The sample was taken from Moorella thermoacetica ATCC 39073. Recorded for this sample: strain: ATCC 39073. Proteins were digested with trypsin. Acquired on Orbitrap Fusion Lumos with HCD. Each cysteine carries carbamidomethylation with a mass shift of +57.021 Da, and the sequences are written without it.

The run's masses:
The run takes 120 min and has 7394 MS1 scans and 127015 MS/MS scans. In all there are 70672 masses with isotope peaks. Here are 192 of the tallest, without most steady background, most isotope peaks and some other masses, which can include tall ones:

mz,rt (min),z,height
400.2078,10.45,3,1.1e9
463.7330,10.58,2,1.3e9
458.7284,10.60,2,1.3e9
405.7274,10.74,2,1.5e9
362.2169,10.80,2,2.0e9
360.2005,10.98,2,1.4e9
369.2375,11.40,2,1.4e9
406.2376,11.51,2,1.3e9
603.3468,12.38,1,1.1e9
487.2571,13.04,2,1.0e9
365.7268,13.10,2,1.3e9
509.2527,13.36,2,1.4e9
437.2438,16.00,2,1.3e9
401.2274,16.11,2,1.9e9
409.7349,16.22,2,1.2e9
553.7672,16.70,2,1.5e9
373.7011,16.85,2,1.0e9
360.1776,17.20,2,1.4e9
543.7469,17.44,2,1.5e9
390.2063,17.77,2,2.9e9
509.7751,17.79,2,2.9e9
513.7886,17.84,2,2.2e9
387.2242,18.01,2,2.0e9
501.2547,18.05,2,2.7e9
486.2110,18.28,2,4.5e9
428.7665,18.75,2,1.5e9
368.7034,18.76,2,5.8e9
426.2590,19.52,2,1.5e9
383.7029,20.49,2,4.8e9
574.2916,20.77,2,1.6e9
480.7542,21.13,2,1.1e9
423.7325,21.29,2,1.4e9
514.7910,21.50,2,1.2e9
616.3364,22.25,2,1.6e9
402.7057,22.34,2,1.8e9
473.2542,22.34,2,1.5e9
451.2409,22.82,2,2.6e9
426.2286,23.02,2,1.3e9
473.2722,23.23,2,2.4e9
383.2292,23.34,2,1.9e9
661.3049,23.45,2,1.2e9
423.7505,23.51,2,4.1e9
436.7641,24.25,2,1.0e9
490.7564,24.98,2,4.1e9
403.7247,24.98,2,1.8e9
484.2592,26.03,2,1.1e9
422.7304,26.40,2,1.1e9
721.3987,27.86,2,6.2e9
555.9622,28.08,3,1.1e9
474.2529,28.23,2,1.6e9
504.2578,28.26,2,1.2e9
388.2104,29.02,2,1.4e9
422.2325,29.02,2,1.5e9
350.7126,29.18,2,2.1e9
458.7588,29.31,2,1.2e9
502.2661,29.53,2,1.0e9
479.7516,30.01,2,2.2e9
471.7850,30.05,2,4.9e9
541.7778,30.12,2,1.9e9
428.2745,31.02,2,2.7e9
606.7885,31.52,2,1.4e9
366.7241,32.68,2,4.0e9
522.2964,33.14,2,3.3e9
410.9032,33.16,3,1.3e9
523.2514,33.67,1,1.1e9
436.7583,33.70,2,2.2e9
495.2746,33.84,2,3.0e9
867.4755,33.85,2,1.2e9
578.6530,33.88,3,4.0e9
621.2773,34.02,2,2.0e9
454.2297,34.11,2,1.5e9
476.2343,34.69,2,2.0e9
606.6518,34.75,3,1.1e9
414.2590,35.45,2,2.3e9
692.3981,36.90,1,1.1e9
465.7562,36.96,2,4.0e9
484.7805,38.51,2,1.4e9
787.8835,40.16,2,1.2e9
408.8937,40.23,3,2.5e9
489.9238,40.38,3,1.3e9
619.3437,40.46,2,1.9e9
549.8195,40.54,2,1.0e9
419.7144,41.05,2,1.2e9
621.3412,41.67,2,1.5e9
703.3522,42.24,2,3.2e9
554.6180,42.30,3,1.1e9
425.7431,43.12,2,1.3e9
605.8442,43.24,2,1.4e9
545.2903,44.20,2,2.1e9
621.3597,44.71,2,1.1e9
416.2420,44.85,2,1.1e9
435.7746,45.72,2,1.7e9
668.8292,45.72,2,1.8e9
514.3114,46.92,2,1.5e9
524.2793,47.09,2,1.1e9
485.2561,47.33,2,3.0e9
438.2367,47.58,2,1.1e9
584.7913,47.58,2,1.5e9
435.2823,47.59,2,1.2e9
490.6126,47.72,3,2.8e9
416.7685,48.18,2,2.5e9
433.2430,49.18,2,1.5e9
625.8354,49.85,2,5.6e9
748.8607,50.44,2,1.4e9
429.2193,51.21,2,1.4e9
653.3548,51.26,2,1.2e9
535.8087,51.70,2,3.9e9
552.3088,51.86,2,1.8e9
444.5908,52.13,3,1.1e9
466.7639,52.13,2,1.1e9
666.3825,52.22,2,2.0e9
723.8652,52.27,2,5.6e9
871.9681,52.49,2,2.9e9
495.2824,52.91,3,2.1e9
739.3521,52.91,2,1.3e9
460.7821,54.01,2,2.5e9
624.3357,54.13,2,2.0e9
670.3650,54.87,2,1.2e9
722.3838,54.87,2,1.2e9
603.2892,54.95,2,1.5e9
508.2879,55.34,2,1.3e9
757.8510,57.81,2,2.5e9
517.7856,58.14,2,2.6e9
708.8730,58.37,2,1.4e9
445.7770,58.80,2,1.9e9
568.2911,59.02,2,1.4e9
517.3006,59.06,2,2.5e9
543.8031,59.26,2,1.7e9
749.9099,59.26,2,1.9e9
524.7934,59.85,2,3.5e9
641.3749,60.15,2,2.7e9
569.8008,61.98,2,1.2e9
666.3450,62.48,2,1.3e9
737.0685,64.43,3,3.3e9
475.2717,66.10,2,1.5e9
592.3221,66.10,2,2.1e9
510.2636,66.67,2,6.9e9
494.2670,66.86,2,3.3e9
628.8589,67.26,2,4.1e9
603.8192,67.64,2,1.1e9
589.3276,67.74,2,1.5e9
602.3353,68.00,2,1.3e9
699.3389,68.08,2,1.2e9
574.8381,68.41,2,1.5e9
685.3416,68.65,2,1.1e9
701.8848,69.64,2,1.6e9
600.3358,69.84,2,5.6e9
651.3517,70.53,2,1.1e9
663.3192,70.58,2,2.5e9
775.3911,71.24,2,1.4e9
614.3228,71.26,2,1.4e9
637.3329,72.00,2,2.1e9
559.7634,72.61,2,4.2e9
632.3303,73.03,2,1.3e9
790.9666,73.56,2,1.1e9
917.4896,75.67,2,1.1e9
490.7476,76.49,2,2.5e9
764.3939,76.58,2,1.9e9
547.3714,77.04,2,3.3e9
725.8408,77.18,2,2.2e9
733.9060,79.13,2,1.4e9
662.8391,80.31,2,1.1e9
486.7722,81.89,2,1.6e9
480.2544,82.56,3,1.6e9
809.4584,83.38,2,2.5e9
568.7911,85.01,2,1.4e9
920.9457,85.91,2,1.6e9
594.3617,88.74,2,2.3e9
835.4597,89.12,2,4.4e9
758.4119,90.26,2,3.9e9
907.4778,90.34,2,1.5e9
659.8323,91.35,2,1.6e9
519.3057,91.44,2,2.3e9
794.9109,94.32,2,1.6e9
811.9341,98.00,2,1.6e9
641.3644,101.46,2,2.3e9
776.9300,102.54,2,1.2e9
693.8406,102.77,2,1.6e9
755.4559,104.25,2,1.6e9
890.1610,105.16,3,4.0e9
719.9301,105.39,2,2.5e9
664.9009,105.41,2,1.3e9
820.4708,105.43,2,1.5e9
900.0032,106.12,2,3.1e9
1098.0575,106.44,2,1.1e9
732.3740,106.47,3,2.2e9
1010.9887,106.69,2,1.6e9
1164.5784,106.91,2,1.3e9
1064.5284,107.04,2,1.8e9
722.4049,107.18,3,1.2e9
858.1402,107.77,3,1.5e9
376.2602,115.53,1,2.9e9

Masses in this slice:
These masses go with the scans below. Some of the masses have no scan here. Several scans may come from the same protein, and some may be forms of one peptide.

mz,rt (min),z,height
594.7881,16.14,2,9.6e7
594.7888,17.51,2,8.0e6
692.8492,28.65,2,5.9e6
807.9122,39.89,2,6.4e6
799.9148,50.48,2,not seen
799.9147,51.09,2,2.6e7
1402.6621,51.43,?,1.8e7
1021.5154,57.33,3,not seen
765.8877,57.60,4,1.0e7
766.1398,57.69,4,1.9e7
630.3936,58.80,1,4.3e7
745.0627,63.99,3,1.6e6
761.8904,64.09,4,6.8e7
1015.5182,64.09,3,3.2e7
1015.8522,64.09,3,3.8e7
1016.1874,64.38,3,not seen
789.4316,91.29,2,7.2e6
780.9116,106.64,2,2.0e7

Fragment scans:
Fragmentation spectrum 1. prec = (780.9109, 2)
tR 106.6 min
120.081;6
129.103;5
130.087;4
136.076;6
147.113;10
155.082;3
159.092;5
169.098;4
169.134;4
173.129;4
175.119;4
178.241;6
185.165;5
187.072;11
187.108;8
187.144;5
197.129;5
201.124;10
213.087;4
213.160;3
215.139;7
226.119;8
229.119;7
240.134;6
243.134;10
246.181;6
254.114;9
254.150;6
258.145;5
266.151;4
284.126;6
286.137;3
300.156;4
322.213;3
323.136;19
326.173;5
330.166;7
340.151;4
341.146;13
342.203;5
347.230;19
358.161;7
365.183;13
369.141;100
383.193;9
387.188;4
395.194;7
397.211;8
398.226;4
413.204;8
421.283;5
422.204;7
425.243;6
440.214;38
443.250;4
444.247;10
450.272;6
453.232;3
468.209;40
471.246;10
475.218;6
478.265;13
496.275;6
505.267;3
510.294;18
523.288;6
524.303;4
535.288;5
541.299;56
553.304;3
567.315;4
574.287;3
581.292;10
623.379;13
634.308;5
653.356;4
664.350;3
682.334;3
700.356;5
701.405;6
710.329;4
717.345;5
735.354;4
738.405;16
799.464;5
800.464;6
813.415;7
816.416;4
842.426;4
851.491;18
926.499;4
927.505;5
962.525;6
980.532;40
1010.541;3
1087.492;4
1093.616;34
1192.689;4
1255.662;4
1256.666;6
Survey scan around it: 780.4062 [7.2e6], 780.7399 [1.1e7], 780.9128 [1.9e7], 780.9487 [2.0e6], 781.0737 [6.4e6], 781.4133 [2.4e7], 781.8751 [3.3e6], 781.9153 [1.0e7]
Assigned peaks:
147.11 → y_1+
246.18 → y_2+
347.23 → y_3+
510.29 → y_4+
623.38 → y_5+
738.41 → y_6+
851.49 → y_7+
980.53 → y_8+
1093.62 → y_9+
1192.69 → y_10+
254.11 → b_3+
369.14 → b_4+
468.21 → b_5+
581.29 → b_6+
710.33 → b_7+
129.10 → y_1-H2O+
130.09 → y_1-NH3+
962.53 → y_8-H2O+
155.08 → a_2+
226.12 → a_3+
341.15 → a_4+
440.21 → a_5+
173.13 → internal TV-CO
185.17 → internal VI-CO
187.07 → internal AD
201.12 → internal TV
213.16 → internal VI
215.14 → internal IE-CO
229.12 → internal ID
243.13 → internal IE
340.15 → internal EID-H2O
342.20 → internal VIE
358.16 → internal EID
471.25 → internal IEID
505.27 → internal IDLY
136.08 → imm Y
Ranked matches:
- [Gln->pyro-Glu]-QAADVIEIDLYTVK	very high, 99%
From: SLH domain-containing protein (Moth_0188, Q2RM16)

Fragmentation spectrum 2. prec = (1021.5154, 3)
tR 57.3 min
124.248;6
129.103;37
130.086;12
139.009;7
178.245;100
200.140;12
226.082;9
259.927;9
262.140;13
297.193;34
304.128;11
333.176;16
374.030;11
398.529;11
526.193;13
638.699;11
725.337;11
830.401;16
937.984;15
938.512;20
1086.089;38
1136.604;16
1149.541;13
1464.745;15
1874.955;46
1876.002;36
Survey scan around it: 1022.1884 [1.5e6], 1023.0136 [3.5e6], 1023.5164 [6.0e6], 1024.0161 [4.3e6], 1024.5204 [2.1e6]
Assigned peaks:
262.14 → y_2+
333.18 → y_3+
830.40 → y_8+
1149.54 → y_10+
1464.75 → y_13+
1874.96 → y_17+
937.98 → y_17++
1086.09 → y_20++
1136.60 → y_21++
129.10 → y_1-H2O+
130.09 → y_1-NH3+
526.19 → b_5-NH3+
297.19 → internal PAK
Ranked matches:
- GDNQQM[Oxidation]VTPAKPVTLTLTYRPEGVDADK isolated at M+2	moderate, 70%
- GDN[Deamidated]QQM[Oxidation]VTPAKPVTLTLTYRPEGVDADK isolated at M+1	very low, 10%
- none of these	very low, 20%
Deamidation and a 13C precursor both add about 1 Da.
From: SLH domain-containing protein (Moth_0188, Q2RM16), if the peptide is right

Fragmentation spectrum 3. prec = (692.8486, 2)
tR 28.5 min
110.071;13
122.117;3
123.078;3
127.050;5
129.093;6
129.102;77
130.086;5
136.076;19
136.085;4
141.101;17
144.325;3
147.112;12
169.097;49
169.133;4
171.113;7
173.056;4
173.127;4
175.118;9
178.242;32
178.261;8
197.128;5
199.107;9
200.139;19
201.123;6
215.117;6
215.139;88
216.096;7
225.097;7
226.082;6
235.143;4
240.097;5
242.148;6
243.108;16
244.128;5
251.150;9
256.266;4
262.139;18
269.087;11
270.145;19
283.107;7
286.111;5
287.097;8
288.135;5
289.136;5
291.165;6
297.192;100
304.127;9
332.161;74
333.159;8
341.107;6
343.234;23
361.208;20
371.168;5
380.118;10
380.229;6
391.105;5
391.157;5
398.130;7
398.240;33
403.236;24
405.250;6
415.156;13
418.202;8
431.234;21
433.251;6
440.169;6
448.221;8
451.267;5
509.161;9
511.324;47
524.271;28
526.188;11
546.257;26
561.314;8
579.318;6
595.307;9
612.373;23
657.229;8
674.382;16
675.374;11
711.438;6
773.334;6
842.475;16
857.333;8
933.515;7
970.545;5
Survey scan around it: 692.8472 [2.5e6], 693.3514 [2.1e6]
Assigned peaks:
215.14 → y_2+
343.23 → y_3+
511.32 → y_5+
612.37 → y_6+
711.44 → y_7+
842.48 → y_8+
970.55 → y_9+
173.06 → b_2+
287.10 → b_3+
415.16 → b_4+
773.33 → b_7+
197.13 → y_2-H2O+
269.09 → b_3-H2O+
398.13 → b_4-NH3+
526.19 → b_5-NH3+
657.23 → b_6-NH3+
857.33 → b_8-NH3+
270.15 → internal TPA
297.19 → internal PAK
332.16 → internal MVT
371.17 → internal NQQ
398.24 → internal TPAK
Ranked matches:
- GDNQQMVTPAKPV	very high, 99%
From: SLH domain-containing protein (Moth_0188, Q2RM16)

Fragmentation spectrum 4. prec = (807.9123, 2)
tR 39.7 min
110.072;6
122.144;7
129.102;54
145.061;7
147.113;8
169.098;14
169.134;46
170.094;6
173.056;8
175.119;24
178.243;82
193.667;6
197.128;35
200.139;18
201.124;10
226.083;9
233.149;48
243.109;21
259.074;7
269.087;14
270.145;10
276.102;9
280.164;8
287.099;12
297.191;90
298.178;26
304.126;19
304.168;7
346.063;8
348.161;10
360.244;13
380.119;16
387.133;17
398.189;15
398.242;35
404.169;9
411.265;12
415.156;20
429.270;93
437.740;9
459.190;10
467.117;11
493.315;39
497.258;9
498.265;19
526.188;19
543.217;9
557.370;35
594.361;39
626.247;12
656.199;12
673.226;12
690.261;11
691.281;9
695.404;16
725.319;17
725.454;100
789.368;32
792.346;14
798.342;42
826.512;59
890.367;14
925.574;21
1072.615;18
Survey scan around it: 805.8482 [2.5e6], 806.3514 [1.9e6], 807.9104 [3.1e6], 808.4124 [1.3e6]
Compared with scan 3, the neutral mass is about 230.13 Da heavier. Shared peaks include scan 3's b_2+, b_3+ and b_4+. Moved by the same mass: that scan's y_8+ to 1072.62 (y_10+ here).
Assigned peaks:
233.15 → y_2+
429.27 → y_4+
557.37 → y_5+
725.45 → y_7+
826.51 → y_8+
925.57 → y_9+
1072.62 → y_10+
173.06 → b_2+
287.10 → b_3+
415.16 → b_4+
543.22 → b_5+
690.26 → b_6+
890.37 → b_8+
411.27 → y_4-H2O+
269.09 → b_3-H2O+
526.19 → b_5-NH3+
673.23 → b_6-NH3+
725.32 → b_7-CH4SO+
145.06 → a_2+
270.15 → internal TPA
280.16 → internal VTP-H2O
297.19 → internal PAK
298.18 → internal VTP
348.16 → internal M[Oxidation]VT
398.24 → internal TPAK
493.32 → internal PAKPV
594.36 → internal PAKPVT
Ranked matches:
- GDNQQM[Oxidation]VTPAKPVTL	very high, 99%
From: SLH domain-containing protein (Moth_0188, Q2RM16)

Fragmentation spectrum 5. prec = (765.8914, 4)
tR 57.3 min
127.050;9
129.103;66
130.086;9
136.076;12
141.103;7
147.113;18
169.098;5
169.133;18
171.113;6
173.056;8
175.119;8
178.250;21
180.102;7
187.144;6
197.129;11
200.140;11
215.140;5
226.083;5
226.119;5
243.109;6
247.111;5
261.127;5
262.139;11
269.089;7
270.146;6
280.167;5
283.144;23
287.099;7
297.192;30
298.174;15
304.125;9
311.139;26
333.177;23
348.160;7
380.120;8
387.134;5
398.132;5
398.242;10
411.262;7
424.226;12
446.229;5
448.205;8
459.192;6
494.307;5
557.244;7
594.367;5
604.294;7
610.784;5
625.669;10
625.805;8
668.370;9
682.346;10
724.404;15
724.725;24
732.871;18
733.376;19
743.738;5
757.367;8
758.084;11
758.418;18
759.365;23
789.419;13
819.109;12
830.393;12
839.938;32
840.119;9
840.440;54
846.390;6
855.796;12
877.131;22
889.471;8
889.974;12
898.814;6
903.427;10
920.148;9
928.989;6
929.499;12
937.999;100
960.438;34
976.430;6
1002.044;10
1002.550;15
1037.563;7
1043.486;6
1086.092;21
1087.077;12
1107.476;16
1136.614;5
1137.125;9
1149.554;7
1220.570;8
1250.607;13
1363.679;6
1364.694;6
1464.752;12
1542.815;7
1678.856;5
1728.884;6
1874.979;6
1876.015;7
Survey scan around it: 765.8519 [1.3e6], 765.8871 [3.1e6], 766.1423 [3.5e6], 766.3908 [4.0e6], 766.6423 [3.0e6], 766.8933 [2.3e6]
Relative to scan 4, this peptide measures about 1445.73 Da heavier. The peaks in common include that scan's b_2+ and b_3+. Shifted by that mass: that scan's y_2+ to 1678.86 (y_15+ here), y_4+ to 1874.98 (y_17+ here).
Assigned peaks:
147.11 → y_1+
262.14 → y_2+
333.18 → y_3+
448.21 → y_4+
604.29 → y_6+
830.39 → y_8+
1149.55 → y_10+
1250.61 → y_11+
625.81 → y_11++
1363.68 → y_12+
682.35 → y_12++
732.87 → y_13++
789.42 → y_14++
1678.86 → y_15+
839.94 → y_15++
889.47 → y_16++
1874.98 → y_17+
938.00 → y_17++
625.67 → y_17+++
1002.04 → y_18++
668.37 → y_18+++
1037.56 → y_19++
1086.09 → y_20++
724.40 → y_20+++
1136.61 → y_21++
758.08 → y_21+++
840.12 → y_23+++
173.06 → b_2+
287.10 → b_3+
1364.69 → b_25++
129.10 → y_1-H2O+
130.09 → y_1-NH3+
928.99 → y_17-H2O++
269.09 → b_3-H2O+
398.13 → b_4-NH3+
141.10 → internal PA-CO
169.10 → internal PA
169.13 → internal PV-CO
187.14 → internal TL-CO
197.13 → internal PV
200.14 → internal AK
215.14 → internal TL
243.11 → internal NQ
247.11 → internal M[Oxidation]V
270.15 → internal TPA
297.19 → internal PAK
348.16 → internal M[Oxidation]VT
398.24 → internal TPAK
411.26 → internal PVTL
136.08 → imm Y
733.38 → y_13++ M+1
758.42 → y_21+++ M+1
840.44 → y_15++ M+1
889.97 → y_16++ M+1
1002.55 → y_18++ M+1
1137.13 → y_21++ M+1
Ranked matches:
- GDNQQM[Oxidation]VTPAKPVTLTLTYRPEGVDADK	very high, 99%
From: SLH domain-containing protein (Moth_0188, Q2RM16)
Another precursor seems to contribute: YFLM[Oxidation]GGSPTDNNAK [z=2] - b_2+ 311.14, b_3+ 424.23, y_7+ 759.37, y_10+ 960.44, y_11+ 1107.48

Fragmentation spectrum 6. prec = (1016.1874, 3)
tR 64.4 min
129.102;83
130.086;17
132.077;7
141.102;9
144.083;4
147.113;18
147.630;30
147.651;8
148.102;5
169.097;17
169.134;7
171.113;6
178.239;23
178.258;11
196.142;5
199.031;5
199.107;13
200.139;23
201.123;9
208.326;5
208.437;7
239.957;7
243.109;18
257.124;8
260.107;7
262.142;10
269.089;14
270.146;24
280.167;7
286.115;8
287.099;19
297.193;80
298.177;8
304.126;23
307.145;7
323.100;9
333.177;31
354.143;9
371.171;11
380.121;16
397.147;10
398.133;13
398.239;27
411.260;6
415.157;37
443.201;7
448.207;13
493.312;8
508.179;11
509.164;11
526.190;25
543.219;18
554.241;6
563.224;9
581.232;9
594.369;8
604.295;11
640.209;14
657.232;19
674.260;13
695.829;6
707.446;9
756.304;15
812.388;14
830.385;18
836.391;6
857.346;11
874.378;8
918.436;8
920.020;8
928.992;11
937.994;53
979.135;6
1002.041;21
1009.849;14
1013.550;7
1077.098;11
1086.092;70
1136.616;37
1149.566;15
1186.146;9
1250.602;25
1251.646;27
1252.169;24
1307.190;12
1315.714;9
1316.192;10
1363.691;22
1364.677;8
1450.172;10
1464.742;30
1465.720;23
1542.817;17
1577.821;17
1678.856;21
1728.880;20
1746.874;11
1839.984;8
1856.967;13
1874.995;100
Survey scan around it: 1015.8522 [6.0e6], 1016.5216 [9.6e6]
Assigned peaks:
147.11 → y_1+
262.14 → y_2+
333.18 → y_3+
448.21 → y_4+
604.30 → y_6+
830.39 → y_8+
1149.57 → y_10+
1250.60 → y_11+
1363.69 → y_12+
1464.74 → y_13+
1577.82 → y_14+
1678.86 → y_15+
1875.00 → y_17+
937.99 → y_17++
1002.04 → y_18++
1086.09 → y_20++
1136.62 → y_21++
1186.15 → y_22++
1251.65 → y_23++
1315.71 → y_24++
287.10 → b_3+
415.16 → b_4+
543.22 → b_5+
674.26 → b_6+
874.38 → b_8+
129.10 → y_1-H2O+
130.09 → y_1-NH3+
812.39 → y_8-H2O+
1856.97 → y_17-H2O+
928.99 → y_17-H2O++
1077.10 → y_20-H2O++
1307.19 → y_24-NH3++
269.09 → b_3-H2O+
397.15 → b_4-H2O+
398.13 → b_4-NH3+
526.19 → b_5-NH3+
657.23 → b_6-NH3+
756.30 → b_7-NH3+
857.35 → b_8-NH3+
1009.85 → parent-NH3+++
141.10 → internal PA-CO
169.10 → internal PA
171.11 → internal TP-CO
199.11 → internal TP
200.14 → internal AK
201.12 → internal VT
243.11 → internal NQ
257.12 → internal QQ
260.11 → internal QM
270.15 → internal TPA
280.17 → internal VTP-H2O
297.19 → internal PAK
298.18 → internal VTP
371.17 → internal NQQ
398.24 → internal TPAK
411.26 → internal PVTL
493.31 → internal PAKPV
Ranked matches:
- GDNQQMVTPAKPVTLTLTYRPEGVDADK isolated at M+2	very high, 99%
From: SLH domain-containing protein (Moth_0188, Q2RM16)

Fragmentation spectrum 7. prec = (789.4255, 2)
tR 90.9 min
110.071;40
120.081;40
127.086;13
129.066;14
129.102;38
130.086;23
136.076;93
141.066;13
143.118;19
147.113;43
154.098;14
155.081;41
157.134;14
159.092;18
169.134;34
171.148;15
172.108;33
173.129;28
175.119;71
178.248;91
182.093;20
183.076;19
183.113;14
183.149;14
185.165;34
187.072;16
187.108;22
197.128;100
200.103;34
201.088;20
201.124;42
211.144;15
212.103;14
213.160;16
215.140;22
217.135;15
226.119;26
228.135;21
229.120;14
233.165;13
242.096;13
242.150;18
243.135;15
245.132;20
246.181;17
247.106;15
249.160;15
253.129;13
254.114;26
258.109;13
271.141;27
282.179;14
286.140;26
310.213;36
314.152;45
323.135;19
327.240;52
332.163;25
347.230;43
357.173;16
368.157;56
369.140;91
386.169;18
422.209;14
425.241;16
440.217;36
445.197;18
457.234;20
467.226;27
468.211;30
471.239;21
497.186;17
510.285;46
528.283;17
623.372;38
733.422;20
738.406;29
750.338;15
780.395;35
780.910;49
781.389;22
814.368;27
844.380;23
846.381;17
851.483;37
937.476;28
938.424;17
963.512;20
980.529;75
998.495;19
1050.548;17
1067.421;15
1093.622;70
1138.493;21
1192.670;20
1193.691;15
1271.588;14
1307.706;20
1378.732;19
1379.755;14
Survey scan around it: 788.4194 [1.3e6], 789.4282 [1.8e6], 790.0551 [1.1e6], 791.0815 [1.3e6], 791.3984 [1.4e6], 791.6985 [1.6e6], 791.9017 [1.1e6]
Against scan 1, this peptide measures about 17.03 Da heavier. Shared peaks include scan 1's y_3+, y_4+, y_5+, y_6+, y_7+, y_8+, y_9+ and y_10+. Shifted by that mass: scan 1's b_3+ to 271.14, b_4+ to 386.17.
Assigned peaks:
147.11 → y_1+
246.18 → y_2+
347.23 → y_3+
510.29 → y_4+
623.37 → y_5+
738.41 → y_6+
851.48 → y_7+
980.53 → y_8+
1093.62 → y_9+
1192.67 → y_10+
1307.71 → y_11+
1378.73 → y_12+
200.10 → b_2+
271.14 → b_3+
386.17 → b_4+
129.10 → y_1-H2O+
130.09 → y_1-NH3+
963.51 → y_8-NH3+
182.09 → b_2-H2O+
183.08 → b_2-NH3+
253.13 → b_3-H2O+
254.11 → b_3-NH3+
368.16 → b_4-H2O+
369.14 → b_4-NH3+
467.23 → b_5-H2O+
468.21 → b_5-NH3+
937.48 → b_9-H2O+
1050.55 → b_10-H2O+
172.11 → a_2+
780.91 → parent-NH3++
258.11 → internal AAD
286.14 → internal ADV
136.08 → imm Y
Ranked matches:
- QAADVIEIDLYTVK	very high, 99%
From: SLH domain-containing protein (Moth_0188, Q2RM16)

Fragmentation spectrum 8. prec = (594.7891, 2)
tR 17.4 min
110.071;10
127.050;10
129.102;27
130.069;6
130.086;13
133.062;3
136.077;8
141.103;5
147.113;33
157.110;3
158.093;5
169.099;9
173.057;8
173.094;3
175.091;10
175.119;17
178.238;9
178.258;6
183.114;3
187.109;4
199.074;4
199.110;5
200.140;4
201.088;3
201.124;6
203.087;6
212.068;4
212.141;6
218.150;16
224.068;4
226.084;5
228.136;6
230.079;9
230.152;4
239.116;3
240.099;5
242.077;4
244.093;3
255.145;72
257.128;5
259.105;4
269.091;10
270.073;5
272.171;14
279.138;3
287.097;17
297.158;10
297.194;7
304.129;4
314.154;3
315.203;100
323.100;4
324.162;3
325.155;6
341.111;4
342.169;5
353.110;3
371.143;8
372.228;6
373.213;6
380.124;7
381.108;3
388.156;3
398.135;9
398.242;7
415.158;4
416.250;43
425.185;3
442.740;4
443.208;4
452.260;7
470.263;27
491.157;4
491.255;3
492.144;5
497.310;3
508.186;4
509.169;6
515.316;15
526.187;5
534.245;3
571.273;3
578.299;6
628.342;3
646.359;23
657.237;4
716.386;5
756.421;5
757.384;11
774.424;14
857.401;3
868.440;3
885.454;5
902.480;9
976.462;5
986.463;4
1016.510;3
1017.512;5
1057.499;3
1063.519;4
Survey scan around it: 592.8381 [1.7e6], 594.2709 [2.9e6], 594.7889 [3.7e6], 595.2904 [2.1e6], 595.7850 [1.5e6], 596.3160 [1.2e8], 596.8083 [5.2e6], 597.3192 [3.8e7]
Against scan 3, the neutral mass is about 196.12 Da lighter. The peaks in common include that scan's b_2+, b_3+ and b_4+. Moved by the same mass: scan 3's y_3+ to 147.11 (y_1+ here), y_5+ to 315.20 (y_3+ here), y_6+ to 416.25 (y_4+ here), y_7+ to 515.32 (y_5+ here), y_8+ to 646.36 (y_6+ here).
Assigned peaks:
147.11 → y_1+
218.15 → y_2+
315.20 → y_3+
416.25 → y_4+
515.32 → y_5+
646.36 → y_6+
774.42 → y_7+
902.48 → y_8+
1016.51 → y_9+
173.06 → b_2+
287.10 → b_3+
415.16 → b_4+
129.10 → y_1-H2O+
130.09 → y_1-NH3+
200.14 → y_2-H2O+
201.12 → y_2-NH3+
297.19 → y_3-H2O+
398.24 → y_4-H2O+
497.31 → y_5-H2O+
628.34 → y_6-H2O+
756.42 → y_7-H2O+
757.38 → y_7-NH3+
885.45 → y_8-NH3+
442.74 → y_8-H2O++
269.09 → b_3-H2O+
270.07 → b_3-NH3+
398.14 → b_4-NH3+
526.19 → b_5-NH3+
657.24 → b_6-NH3+
259.11 → a_3+
141.10 → internal PA-CO
169.10 → internal PA
199.11 → internal TP
230.08 → internal DN
Ranked matches:
- GDNQQMVTPAK	very high, 99%
From: SLH domain-containing protein (Moth_0188, Q2RM16)

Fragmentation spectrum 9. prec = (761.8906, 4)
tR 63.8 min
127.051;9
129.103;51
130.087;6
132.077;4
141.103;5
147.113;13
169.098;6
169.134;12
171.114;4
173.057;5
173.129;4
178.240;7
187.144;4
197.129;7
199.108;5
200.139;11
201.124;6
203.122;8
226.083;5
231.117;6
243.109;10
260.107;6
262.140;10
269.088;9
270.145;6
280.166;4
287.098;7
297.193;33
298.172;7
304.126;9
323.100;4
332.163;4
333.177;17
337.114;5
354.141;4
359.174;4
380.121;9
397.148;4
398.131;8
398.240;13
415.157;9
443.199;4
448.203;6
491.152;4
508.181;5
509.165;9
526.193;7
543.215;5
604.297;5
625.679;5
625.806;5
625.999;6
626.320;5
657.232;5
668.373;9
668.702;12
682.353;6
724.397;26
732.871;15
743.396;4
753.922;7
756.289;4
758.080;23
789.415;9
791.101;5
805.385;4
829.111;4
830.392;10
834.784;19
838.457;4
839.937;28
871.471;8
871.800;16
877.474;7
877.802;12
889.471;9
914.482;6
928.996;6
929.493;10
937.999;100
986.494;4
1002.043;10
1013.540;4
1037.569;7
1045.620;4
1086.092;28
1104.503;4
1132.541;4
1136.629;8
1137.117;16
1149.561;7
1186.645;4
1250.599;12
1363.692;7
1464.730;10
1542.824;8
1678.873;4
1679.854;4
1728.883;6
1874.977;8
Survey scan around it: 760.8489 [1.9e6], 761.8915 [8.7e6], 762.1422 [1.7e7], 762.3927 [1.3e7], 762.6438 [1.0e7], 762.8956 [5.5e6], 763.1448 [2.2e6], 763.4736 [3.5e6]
Against scan 5, this peptide measures about 16.00 Da lighter. The peaks in common include that scan's y_17++, y_18++, y_18+++, y_19++, y_20++, y_20+++, y_21++ and y_21+++. Shifted by that mass, divided by the ion's charge: that scan's y_23+++ to 834.78.
Assigned peaks:
147.11 → y_1+
262.14 → y_2+
333.18 → y_3+
448.20 → y_4+
604.30 → y_6+
830.39 → y_8+
986.49 → y_9+
1149.56 → y_10+
1250.60 → y_11+
625.81 → y_11++
1363.69 → y_12+
682.35 → y_12++
1464.73 → y_13+
732.87 → y_13++
789.42 → y_14++
1678.87 → y_15+
839.94 → y_15++
889.47 → y_16++
1874.98 → y_17+
938.00 → y_17++
1002.04 → y_18++
668.37 → y_18+++
1037.57 → y_19++
1086.09 → y_20++
724.40 → y_20+++
1136.63 → y_21++
758.08 → y_21+++
791.10 → y_22+++
834.78 → y_23+++
877.47 → y_24+++
173.06 → b_2+
287.10 → b_3+
415.16 → b_4+
543.22 → b_5+
129.10 → y_1-H2O+
130.09 → y_1-NH3+
1132.54 → y_10-NH3+
929.00 → y_17-H2O++
929.49 → y_17-NH3++
269.09 → b_3-H2O+
397.15 → b_4-H2O+
398.13 → b_4-NH3+
526.19 → b_5-NH3+
657.23 → b_6-NH3+
756.29 → b_7-NH3+
141.10 → internal PA-CO
169.10 → internal PA
169.13 → internal PV-CO
171.11 → internal TP-CO
173.13 → internal VT-CO
197.13 → internal PV
199.11 → internal TP
200.14 → internal AK
201.12 → internal VT
203.12 → internal MV-CO
231.12 → internal MV
243.11 → internal NQ
260.11 → internal QM
270.15 → internal TPA
297.19 → internal PAK
332.16 → internal MVT
359.17 → internal QMV
398.24 → internal TPAK
668.70 → y_18+++ M+1
877.80 → y_24+++ M+1
Ranked matches:
- GDNQQMVTPAKPVTLTLTYRPEGVDADK	very high, 99%
From: SLH domain-containing protein (Moth_0188, Q2RM16)

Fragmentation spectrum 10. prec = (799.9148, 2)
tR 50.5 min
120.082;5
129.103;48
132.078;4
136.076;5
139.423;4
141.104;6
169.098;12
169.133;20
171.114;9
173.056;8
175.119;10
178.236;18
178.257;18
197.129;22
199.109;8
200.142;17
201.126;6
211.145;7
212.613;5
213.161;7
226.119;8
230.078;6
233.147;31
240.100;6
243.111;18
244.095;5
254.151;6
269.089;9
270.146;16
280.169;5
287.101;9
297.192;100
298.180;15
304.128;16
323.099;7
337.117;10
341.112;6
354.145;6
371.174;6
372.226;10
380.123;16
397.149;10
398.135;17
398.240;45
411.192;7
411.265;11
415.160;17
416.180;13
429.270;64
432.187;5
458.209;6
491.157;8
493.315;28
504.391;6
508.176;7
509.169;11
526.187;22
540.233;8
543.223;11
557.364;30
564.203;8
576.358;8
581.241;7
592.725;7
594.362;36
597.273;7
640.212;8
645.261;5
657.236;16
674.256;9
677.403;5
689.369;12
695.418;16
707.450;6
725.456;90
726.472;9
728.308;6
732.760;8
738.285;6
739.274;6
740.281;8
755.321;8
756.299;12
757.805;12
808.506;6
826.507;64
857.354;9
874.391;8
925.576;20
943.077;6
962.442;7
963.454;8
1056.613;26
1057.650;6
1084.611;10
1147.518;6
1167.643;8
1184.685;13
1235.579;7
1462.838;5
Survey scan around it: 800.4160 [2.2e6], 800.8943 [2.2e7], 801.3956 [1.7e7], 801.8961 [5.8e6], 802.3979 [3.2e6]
Relative to scan 4, the neutral mass is about 15.99 Da lighter. Recurring here: scan 4's b_4+, b_5+, y_2+, y_4+, y_5+, y_7+, y_8+ and y_9+. Shifted by that mass: that scan's b_6+ to 674.26, y_10+ to 1056.61.
Assigned peaks:
233.15 → y_2+
429.27 → y_4+
557.36 → y_5+
725.46 → y_7+
826.51 → y_8+
925.58 → y_9+
1056.61 → y_10+
1184.69 → y_11+
173.06 → b_2+
287.10 → b_3+
415.16 → b_4+
543.22 → b_5+
674.26 → b_6+
411.27 → y_4-H2O+
707.45 → y_7-H2O+
808.51 → y_8-H2O+
1167.64 → y_11-NH3+
269.09 → b_3-H2O+
397.15 → b_4-H2O+
398.14 → b_4-NH3+
526.19 → b_5-NH3+
657.24 → b_6-NH3+
755.32 → b_7-H2O+
756.30 → b_7-NH3+
857.35 → b_8-NH3+
270.15 → internal TPA
297.19 → internal PAK
398.24 → internal TPAK
493.32 → internal PAKPV
594.36 → internal PAKPVT
Ranked matches:
- GDNQQMVTPAKPVTL	very high, 99%
From: SLH domain-containing protein (Moth_0188, Q2RM16)

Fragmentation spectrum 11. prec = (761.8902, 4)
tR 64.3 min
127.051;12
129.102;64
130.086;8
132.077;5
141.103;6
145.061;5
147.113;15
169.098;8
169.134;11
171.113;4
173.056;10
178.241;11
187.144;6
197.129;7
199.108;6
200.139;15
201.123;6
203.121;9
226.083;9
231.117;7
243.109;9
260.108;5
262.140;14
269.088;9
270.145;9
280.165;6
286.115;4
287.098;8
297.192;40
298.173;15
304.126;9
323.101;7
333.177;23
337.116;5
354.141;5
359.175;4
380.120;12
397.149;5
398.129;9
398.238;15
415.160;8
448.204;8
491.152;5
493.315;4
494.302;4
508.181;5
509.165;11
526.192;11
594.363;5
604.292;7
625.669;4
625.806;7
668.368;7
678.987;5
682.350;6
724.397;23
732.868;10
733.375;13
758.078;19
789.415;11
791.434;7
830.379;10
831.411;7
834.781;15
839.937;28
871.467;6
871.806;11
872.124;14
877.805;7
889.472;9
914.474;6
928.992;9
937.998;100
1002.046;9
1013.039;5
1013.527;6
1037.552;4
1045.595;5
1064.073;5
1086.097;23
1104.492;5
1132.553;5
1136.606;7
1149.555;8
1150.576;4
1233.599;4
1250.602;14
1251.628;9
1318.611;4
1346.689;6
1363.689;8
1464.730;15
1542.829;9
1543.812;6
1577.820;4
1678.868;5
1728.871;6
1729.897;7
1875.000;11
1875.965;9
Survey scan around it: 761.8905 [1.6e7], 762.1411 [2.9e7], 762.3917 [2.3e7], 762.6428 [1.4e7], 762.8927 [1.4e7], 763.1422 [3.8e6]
Same precursor as scan 9 and at about the same time. Recurring here: that scan's y_17++, y_18++, y_18+++, y_20++, y_20+++, y_21++, y_21+++ and y_23+++.
Assigned peaks:
147.11 → y_1+
262.14 → y_2+
333.18 → y_3+
448.20 → y_4+
604.29 → y_6+
1149.56 → y_10+
1250.60 → y_11+
625.81 → y_11++
1363.69 → y_12+
682.35 → y_12++
1464.73 → y_13+
732.87 → y_13++
1577.82 → y_14+
789.42 → y_14++
1678.87 → y_15+
839.94 → y_15++
889.47 → y_16++
1875.00 → y_17+
938.00 → y_17++
625.67 → y_17+++
1002.05 → y_18++
668.37 → y_18+++
1086.10 → y_20++
724.40 → y_20+++
1136.61 → y_21++
758.08 → y_21+++
834.78 → y_23+++
173.06 → b_2+
287.10 → b_3+
415.16 → b_4+
129.10 → y_1-H2O+
130.09 → y_1-NH3+
928.99 → y_17-H2O++
269.09 → b_3-H2O+
397.15 → b_4-H2O+
398.13 → b_4-NH3+
526.19 → b_5-NH3+
145.06 → a_2+
141.10 → internal PA-CO
169.10 → internal PA
169.13 → internal PV-CO
171.11 → internal TP-CO
197.13 → internal PV
199.11 → internal TP
200.14 → internal AK
201.12 → internal VT
203.12 → internal MV-CO
231.12 → internal MV
243.11 → internal NQ
260.11 → internal QM
270.15 → internal TPA
297.19 → internal PAK
359.18 → internal QMV
398.24 → internal TPAK
493.32 → internal PAKPV
594.36 → internal PAKPVT
733.38 → y_13++ M+1
Ranked matches:
- GDNQQMVTPAKPVTLTLTYRPEGVDADK	very high, 99%
From: SLH domain-containing protein (Moth_0188, Q2RM16)

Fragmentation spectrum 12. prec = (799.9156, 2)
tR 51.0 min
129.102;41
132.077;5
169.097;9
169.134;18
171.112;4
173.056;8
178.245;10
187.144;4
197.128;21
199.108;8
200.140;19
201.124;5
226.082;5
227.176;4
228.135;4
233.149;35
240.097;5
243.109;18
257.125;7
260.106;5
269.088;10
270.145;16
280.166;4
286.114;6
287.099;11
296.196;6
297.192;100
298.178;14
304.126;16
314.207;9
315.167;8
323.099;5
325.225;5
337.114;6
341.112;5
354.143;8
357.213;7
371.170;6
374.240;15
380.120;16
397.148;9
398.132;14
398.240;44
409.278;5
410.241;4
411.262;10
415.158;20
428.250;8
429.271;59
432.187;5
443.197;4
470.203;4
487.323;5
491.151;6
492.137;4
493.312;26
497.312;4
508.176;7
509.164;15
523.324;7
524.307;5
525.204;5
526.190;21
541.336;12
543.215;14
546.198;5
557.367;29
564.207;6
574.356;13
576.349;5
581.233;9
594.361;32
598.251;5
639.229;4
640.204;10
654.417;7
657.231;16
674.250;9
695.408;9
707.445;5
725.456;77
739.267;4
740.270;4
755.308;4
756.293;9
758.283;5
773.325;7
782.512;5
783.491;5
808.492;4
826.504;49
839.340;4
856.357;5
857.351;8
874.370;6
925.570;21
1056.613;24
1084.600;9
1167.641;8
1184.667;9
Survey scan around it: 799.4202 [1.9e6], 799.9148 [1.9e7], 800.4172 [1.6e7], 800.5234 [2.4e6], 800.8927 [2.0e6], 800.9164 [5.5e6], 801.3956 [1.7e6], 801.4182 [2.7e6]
The same precursor as scan 10 and at about the same time. Recurring here: scan 10's y_2+, y_4+, y_5+, y_7+, y_8+, y_9+, y_10+ and y_11+.
Assigned peaks:
233.15 → y_2+
429.27 → y_4+
557.37 → y_5+
725.46 → y_7+
826.50 → y_8+
925.57 → y_9+
1056.61 → y_10+
1184.67 → y_11+
173.06 → b_2+
287.10 → b_3+
415.16 → b_4+
543.22 → b_5+
674.25 → b_6+
773.33 → b_7+
874.37 → b_8+
314.21 → y_3-H2O+
411.26 → y_4-H2O+
707.45 → y_7-H2O+
808.49 → y_8-H2O+
1167.64 → y_11-NH3+
269.09 → b_3-H2O+
397.15 → b_4-H2O+
398.13 → b_4-NH3+
525.20 → b_5-H2O+
526.19 → b_5-NH3+
657.23 → b_6-NH3+
755.31 → b_7-H2O+
756.29 → b_7-NH3+
856.36 → b_8-H2O+
857.35 → b_8-NH3+
169.10 → internal PA
169.13 → internal PV-CO
171.11 → internal TP-CO
197.13 → internal PV
199.11 → internal TP
200.14 → internal AK
201.12 → internal VT
243.11 → internal NQ
257.13 → internal QQ
260.11 → internal QM
270.15 → internal TPA
280.17 → internal VTP-H2O
297.19 → internal PAK
298.18 → internal VTP
325.23 → internal KPV
371.17 → internal NQQ
398.24 → internal TPAK
493.31 → internal PAKPV
594.36 → internal PAKPVT
Ranked matches:
- GDNQQMVTPAKPVTL	very high, 99%
From: SLH domain-containing protein (Moth_0188, Q2RM16)

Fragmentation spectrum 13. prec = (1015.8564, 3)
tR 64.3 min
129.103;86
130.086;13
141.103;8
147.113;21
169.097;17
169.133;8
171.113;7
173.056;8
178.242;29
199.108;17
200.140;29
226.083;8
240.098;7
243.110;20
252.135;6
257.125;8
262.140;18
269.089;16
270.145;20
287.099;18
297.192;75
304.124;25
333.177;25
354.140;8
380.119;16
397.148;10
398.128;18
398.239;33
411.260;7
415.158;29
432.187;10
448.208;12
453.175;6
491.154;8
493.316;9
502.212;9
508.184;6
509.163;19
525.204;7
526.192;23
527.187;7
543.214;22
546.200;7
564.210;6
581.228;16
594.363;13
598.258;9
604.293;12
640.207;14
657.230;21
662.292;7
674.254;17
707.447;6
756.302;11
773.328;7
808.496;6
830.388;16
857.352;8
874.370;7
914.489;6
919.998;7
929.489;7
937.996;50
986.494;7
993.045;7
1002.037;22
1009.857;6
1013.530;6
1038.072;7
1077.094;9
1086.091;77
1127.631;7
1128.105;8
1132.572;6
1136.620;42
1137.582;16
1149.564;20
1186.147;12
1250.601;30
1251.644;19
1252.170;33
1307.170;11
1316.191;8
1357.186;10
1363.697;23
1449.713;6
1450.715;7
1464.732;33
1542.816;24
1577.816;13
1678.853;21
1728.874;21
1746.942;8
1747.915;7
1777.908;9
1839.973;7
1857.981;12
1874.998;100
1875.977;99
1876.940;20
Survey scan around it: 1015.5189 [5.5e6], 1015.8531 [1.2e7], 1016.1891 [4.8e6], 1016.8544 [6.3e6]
Assigned peaks:
147.11 → y_1+
262.14 → y_2+
333.18 → y_3+
448.21 → y_4+
604.29 → y_6+
830.39 → y_8+
986.49 → y_9+
1149.56 → y_10+
1250.60 → y_11+
1363.70 → y_12+
1464.73 → y_13+
1577.82 → y_14+
1678.85 → y_15+
1777.91 → y_16+
1875.00 → y_17+
938.00 → y_17++
1002.04 → y_18++
1086.09 → y_20++
1136.62 → y_21++
1186.15 → y_22++
173.06 → b_2+
287.10 → b_3+
415.16 → b_4+
543.21 → b_5+
674.25 → b_6+
773.33 → b_7+
874.37 → b_8+
1449.71 → b_27++
129.10 → y_1-H2O+
130.09 → y_1-NH3+
1857.98 → y_17-NH3+
929.49 → y_17-NH3++
993.05 → y_18-H2O++
1077.09 → y_20-H2O++
1128.11 → y_21-NH3++
1307.17 → y_24-NH3++
269.09 → b_3-H2O+
397.15 → b_4-H2O+
398.13 → b_4-NH3+
525.20 → b_5-H2O+
526.19 → b_5-NH3+
657.23 → b_6-NH3+
756.30 → b_7-NH3+
857.35 → b_8-NH3+
1450.72 → b_14-NH3+
1009.86 → parent-NH3+++
141.10 → internal PA-CO
169.10 → internal PA
171.11 → internal TP-CO
199.11 → internal TP
200.14 → internal AK
243.11 → internal NQ
252.14 → internal TPA-H2O
257.13 → internal QQ
270.15 → internal TPA
297.19 → internal PAK
398.24 → internal TPAK
411.26 → internal PVTL
493.32 → internal PAKPV
502.21 → internal NQQM
594.36 → internal PAKPVT
Ranked matches:
- GDNQQMVTPAKPVTLTLTYRPEGVDADK isolated at M+1	very high, 99%
From: SLH domain-containing protein (Moth_0188, Q2RM16)

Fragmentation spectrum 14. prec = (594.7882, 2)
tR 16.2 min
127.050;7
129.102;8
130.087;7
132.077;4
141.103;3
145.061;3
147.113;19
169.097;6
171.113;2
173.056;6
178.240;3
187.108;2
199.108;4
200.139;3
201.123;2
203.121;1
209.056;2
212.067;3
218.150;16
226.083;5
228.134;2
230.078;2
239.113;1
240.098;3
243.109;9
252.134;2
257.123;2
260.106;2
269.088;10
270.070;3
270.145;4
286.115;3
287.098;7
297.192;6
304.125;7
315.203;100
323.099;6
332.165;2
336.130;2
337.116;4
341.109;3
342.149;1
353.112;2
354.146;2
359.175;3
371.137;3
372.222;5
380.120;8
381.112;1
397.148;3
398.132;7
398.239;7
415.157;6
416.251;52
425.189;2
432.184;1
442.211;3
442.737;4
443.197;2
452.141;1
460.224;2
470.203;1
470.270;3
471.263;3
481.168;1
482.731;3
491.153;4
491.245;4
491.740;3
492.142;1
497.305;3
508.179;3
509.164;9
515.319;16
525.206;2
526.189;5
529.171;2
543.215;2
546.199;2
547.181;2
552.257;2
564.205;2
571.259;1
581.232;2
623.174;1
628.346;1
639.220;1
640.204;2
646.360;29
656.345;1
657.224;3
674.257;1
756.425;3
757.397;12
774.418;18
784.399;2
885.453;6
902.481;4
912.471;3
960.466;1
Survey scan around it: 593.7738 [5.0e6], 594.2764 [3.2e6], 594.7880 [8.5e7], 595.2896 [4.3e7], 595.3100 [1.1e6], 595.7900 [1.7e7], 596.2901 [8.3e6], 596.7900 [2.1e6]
Same precursor as scan 8. Shared peaks include that scan's y_1+, y_2+, y_3+, y_4+, y_5+, y_6+, y_7+ and y_8+.
Assigned peaks:
147.11 → y_1+
218.15 → y_2+
315.20 → y_3+
416.25 → y_4+
515.32 → y_5+
646.36 → y_6+
774.42 → y_7+
902.48 → y_8+
173.06 → b_2+
287.10 → b_3+
415.16 → b_4+
543.22 → b_5+
674.26 → b_6+
129.10 → y_1-H2O+
130.09 → y_1-NH3+
200.14 → y_2-H2O+
201.12 → y_2-NH3+
297.19 → y_3-H2O+
398.24 → y_4-H2O+
497.31 → y_5-H2O+
628.35 → y_6-H2O+
757.40 → y_7-NH3+
885.45 → y_8-NH3+
442.74 → y_8-H2O++
269.09 → b_3-H2O+
270.07 → b_3-NH3+
397.15 → b_4-H2O+
398.13 → b_4-NH3+
525.21 → b_5-H2O+
526.19 → b_5-NH3+
657.22 → b_6-NH3+
145.06 → a_2+
141.10 → internal PA-CO
169.10 → internal PA
171.11 → internal TP-CO
199.11 → internal TP
230.08 → internal DN
243.11 → internal NQ
252.13 → internal TPA-H2O
257.12 → internal QQ
260.11 → internal QM
270.15 → internal TPA
332.17 → internal MVT
359.18 → internal QMV
460.22 → internal QMVT
Ranked matches:
- GDNQQMVTPAK	very high, 99%
From: SLH domain-containing protein (Moth_0188, Q2RM16)

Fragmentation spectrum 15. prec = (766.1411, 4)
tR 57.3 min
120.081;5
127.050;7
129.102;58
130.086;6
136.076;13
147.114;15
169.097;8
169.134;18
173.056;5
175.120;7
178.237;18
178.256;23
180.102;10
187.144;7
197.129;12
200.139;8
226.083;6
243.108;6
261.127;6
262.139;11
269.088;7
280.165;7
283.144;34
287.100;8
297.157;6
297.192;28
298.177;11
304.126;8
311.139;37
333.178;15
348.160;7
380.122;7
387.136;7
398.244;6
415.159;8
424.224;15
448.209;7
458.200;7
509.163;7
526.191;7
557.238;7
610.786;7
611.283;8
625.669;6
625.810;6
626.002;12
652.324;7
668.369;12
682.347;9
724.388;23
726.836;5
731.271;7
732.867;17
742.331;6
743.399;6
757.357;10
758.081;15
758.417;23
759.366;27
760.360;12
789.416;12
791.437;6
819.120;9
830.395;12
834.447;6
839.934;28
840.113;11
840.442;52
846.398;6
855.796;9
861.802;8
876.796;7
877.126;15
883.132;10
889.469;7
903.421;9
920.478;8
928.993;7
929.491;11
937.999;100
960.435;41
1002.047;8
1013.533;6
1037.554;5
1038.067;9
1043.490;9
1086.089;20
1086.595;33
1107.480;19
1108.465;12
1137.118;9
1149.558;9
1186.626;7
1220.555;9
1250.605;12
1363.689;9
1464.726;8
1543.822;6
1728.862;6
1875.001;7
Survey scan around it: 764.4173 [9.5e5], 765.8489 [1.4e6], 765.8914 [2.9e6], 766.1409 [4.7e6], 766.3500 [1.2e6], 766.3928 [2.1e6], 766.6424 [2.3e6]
Assigned peaks:
147.11 → y_1+
262.14 → y_2+
333.18 → y_3+
448.21 → y_4+
830.40 → y_8+
1149.56 → y_10+
1250.61 → y_11+
625.81 → y_11++
1363.69 → y_12+
682.35 → y_12++
1464.73 → y_13+
732.87 → y_13++
789.42 → y_14++
839.93 → y_15++
889.47 → y_16++
1875.00 → y_17+
938.00 → y_17++
625.67 → y_17+++
1002.05 → y_18++
668.37 → y_18+++
1037.55 → y_19++
1086.09 → y_20++
724.39 → y_20+++
758.08 → y_21+++
840.11 → y_23+++
173.06 → b_2+
287.10 → b_3+
415.16 → b_4+
129.10 → y_1-H2O+
130.09 → y_1-NH3+
928.99 → y_17-H2O++
929.49 → y_17-NH3++
269.09 → b_3-H2O+
526.19 → b_5-NH3+
280.17 → internal VTP-H2O
297.19 → internal PAK
298.18 → internal VTP
348.16 → internal M[Oxidation]VT
398.24 → internal TPAK
136.08 → imm Y
626.00 → y_17+++ M+1
758.42 → y_21+++ M+1
840.44 → y_23+++ M+1
1086.60 → y_20++ M+1
Ranked matches:
- GDNQQM[Oxidation]VTPAKPVTLTLTYRPEGVDADK isolated at M+1	very high, 99%
From: SLH domain-containing protein (Moth_0188, Q2RM16)

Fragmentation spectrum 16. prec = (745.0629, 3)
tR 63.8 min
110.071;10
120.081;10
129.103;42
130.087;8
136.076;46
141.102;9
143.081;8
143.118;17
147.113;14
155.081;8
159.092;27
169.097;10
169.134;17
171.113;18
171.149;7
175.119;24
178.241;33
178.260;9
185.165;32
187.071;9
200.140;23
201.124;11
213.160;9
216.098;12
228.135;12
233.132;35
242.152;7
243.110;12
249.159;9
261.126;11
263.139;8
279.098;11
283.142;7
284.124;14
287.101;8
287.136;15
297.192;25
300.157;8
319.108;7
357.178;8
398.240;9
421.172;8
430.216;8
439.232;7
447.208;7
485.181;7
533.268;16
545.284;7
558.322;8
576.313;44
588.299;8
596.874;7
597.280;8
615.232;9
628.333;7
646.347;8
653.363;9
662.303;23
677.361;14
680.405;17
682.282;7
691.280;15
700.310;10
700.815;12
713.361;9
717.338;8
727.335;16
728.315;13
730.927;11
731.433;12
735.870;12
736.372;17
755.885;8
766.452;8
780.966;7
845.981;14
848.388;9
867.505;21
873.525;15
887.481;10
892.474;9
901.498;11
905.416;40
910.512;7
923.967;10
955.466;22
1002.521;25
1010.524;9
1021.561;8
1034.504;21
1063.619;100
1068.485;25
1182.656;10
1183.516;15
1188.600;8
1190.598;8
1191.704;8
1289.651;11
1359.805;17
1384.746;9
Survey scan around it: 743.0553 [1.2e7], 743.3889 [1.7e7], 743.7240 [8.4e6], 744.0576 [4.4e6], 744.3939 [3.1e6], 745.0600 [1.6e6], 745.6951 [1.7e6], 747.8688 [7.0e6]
Compared with scan 12, this peptide measures about 634.35 Da heavier. Recurring here: that scan's b_3+. Moved by the same mass: scan 12's y_2+ to 867.51 (y_7+ here), y_4+ to 1063.62 (y_9+ here), y_5+ to 1191.70 (y_10+ here), y_7+ to 1359.81 (y_12+ here).
Assigned peaks:
175.12 → y_1+
439.23 → y_3+
653.36 → y_5+
766.45 → y_6+
867.51 → y_7+
1063.62 → y_9+
1191.70 → y_10+
1359.81 → y_12+
680.41 → y_12++
730.93 → y_13++
845.98 → y_15++
287.10 → b_3+
901.50 → y_16-NH3++
297.19 → internal PAK
398.24 → internal TPAK
136.08 → imm Y
731.43 → y_13++ M+1
Ranked matches:
- GDNQQMVTPAKPVTLTLTYR	very high, 99%
From: SLH domain-containing protein (Moth_0188, Q2RM16)

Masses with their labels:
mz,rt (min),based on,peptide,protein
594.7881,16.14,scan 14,GDNQQMVTPAK,SLH domain-containing protein (Q2RM16)
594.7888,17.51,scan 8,GDNQQMVTPAK,SLH domain-containing protein (Q2RM16)
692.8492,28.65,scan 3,GDNQQMVTPAKPV,SLH domain-containing protein (Q2RM16)
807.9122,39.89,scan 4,GDNQQM[Oxidation]VTPAKPVTL,SLH domain-containing protein (Q2RM16)
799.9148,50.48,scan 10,GDNQQMVTPAKPVTL,SLH domain-containing protein (Q2RM16)
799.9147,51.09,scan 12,GDNQQMVTPAKPVTL,SLH domain-containing protein (Q2RM16)
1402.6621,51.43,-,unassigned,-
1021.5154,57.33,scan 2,GDNQQM[Oxidation]VTPAKPVTLTLTYRPEGVDADK isolated at M+2 (uncertain),"SLH domain-containing protein (Q2RM16), if the peptide is right"
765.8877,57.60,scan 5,GDNQQM[Oxidation]VTPAKPVTLTLTYRPEGVDADK,SLH domain-containing protein (Q2RM16)
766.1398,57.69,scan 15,GDNQQM[Oxidation]VTPAKPVTLTLTYRPEGVDADK isolated at M+1,SLH domain-containing protein (Q2RM16)
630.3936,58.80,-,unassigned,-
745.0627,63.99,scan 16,GDNQQMVTPAKPVTLTLTYR,SLH domain-containing protein (Q2RM16)
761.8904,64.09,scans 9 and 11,GDNQQMVTPAKPVTLTLTYRPEGVDADK,SLH domain-containing protein (Q2RM16)
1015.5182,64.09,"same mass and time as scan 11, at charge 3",GDNQQMVTPAKPVTLTLTYRPEGVDADK,SLH domain-containing protein (Q2RM16)
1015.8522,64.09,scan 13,GDNQQMVTPAKPVTLTLTYRPEGVDADK isolated at M+1,SLH domain-containing protein (Q2RM16)
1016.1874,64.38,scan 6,GDNQQMVTPAKPVTLTLTYRPEGVDADK isolated at M+2,SLH domain-containing protein (Q2RM16)
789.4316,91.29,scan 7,QAADVIEIDLYTVK,SLH domain-containing protein (Q2RM16)
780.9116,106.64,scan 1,[Gln->pyro-Glu]-QAADVIEIDLYTVK,SLH domain-containing protein (Q2RM16)

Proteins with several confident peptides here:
- Scans 1, 3, 4, 5, 6, 7, 8, 9, 10, 11, 12, 13, 14, 15 and 16: 6 peptides of SLH domain-containing protein (Moth_0188, Q2RM16). These scans cover residues 487-528 of its 756 residues. Scan 2 may belong here too.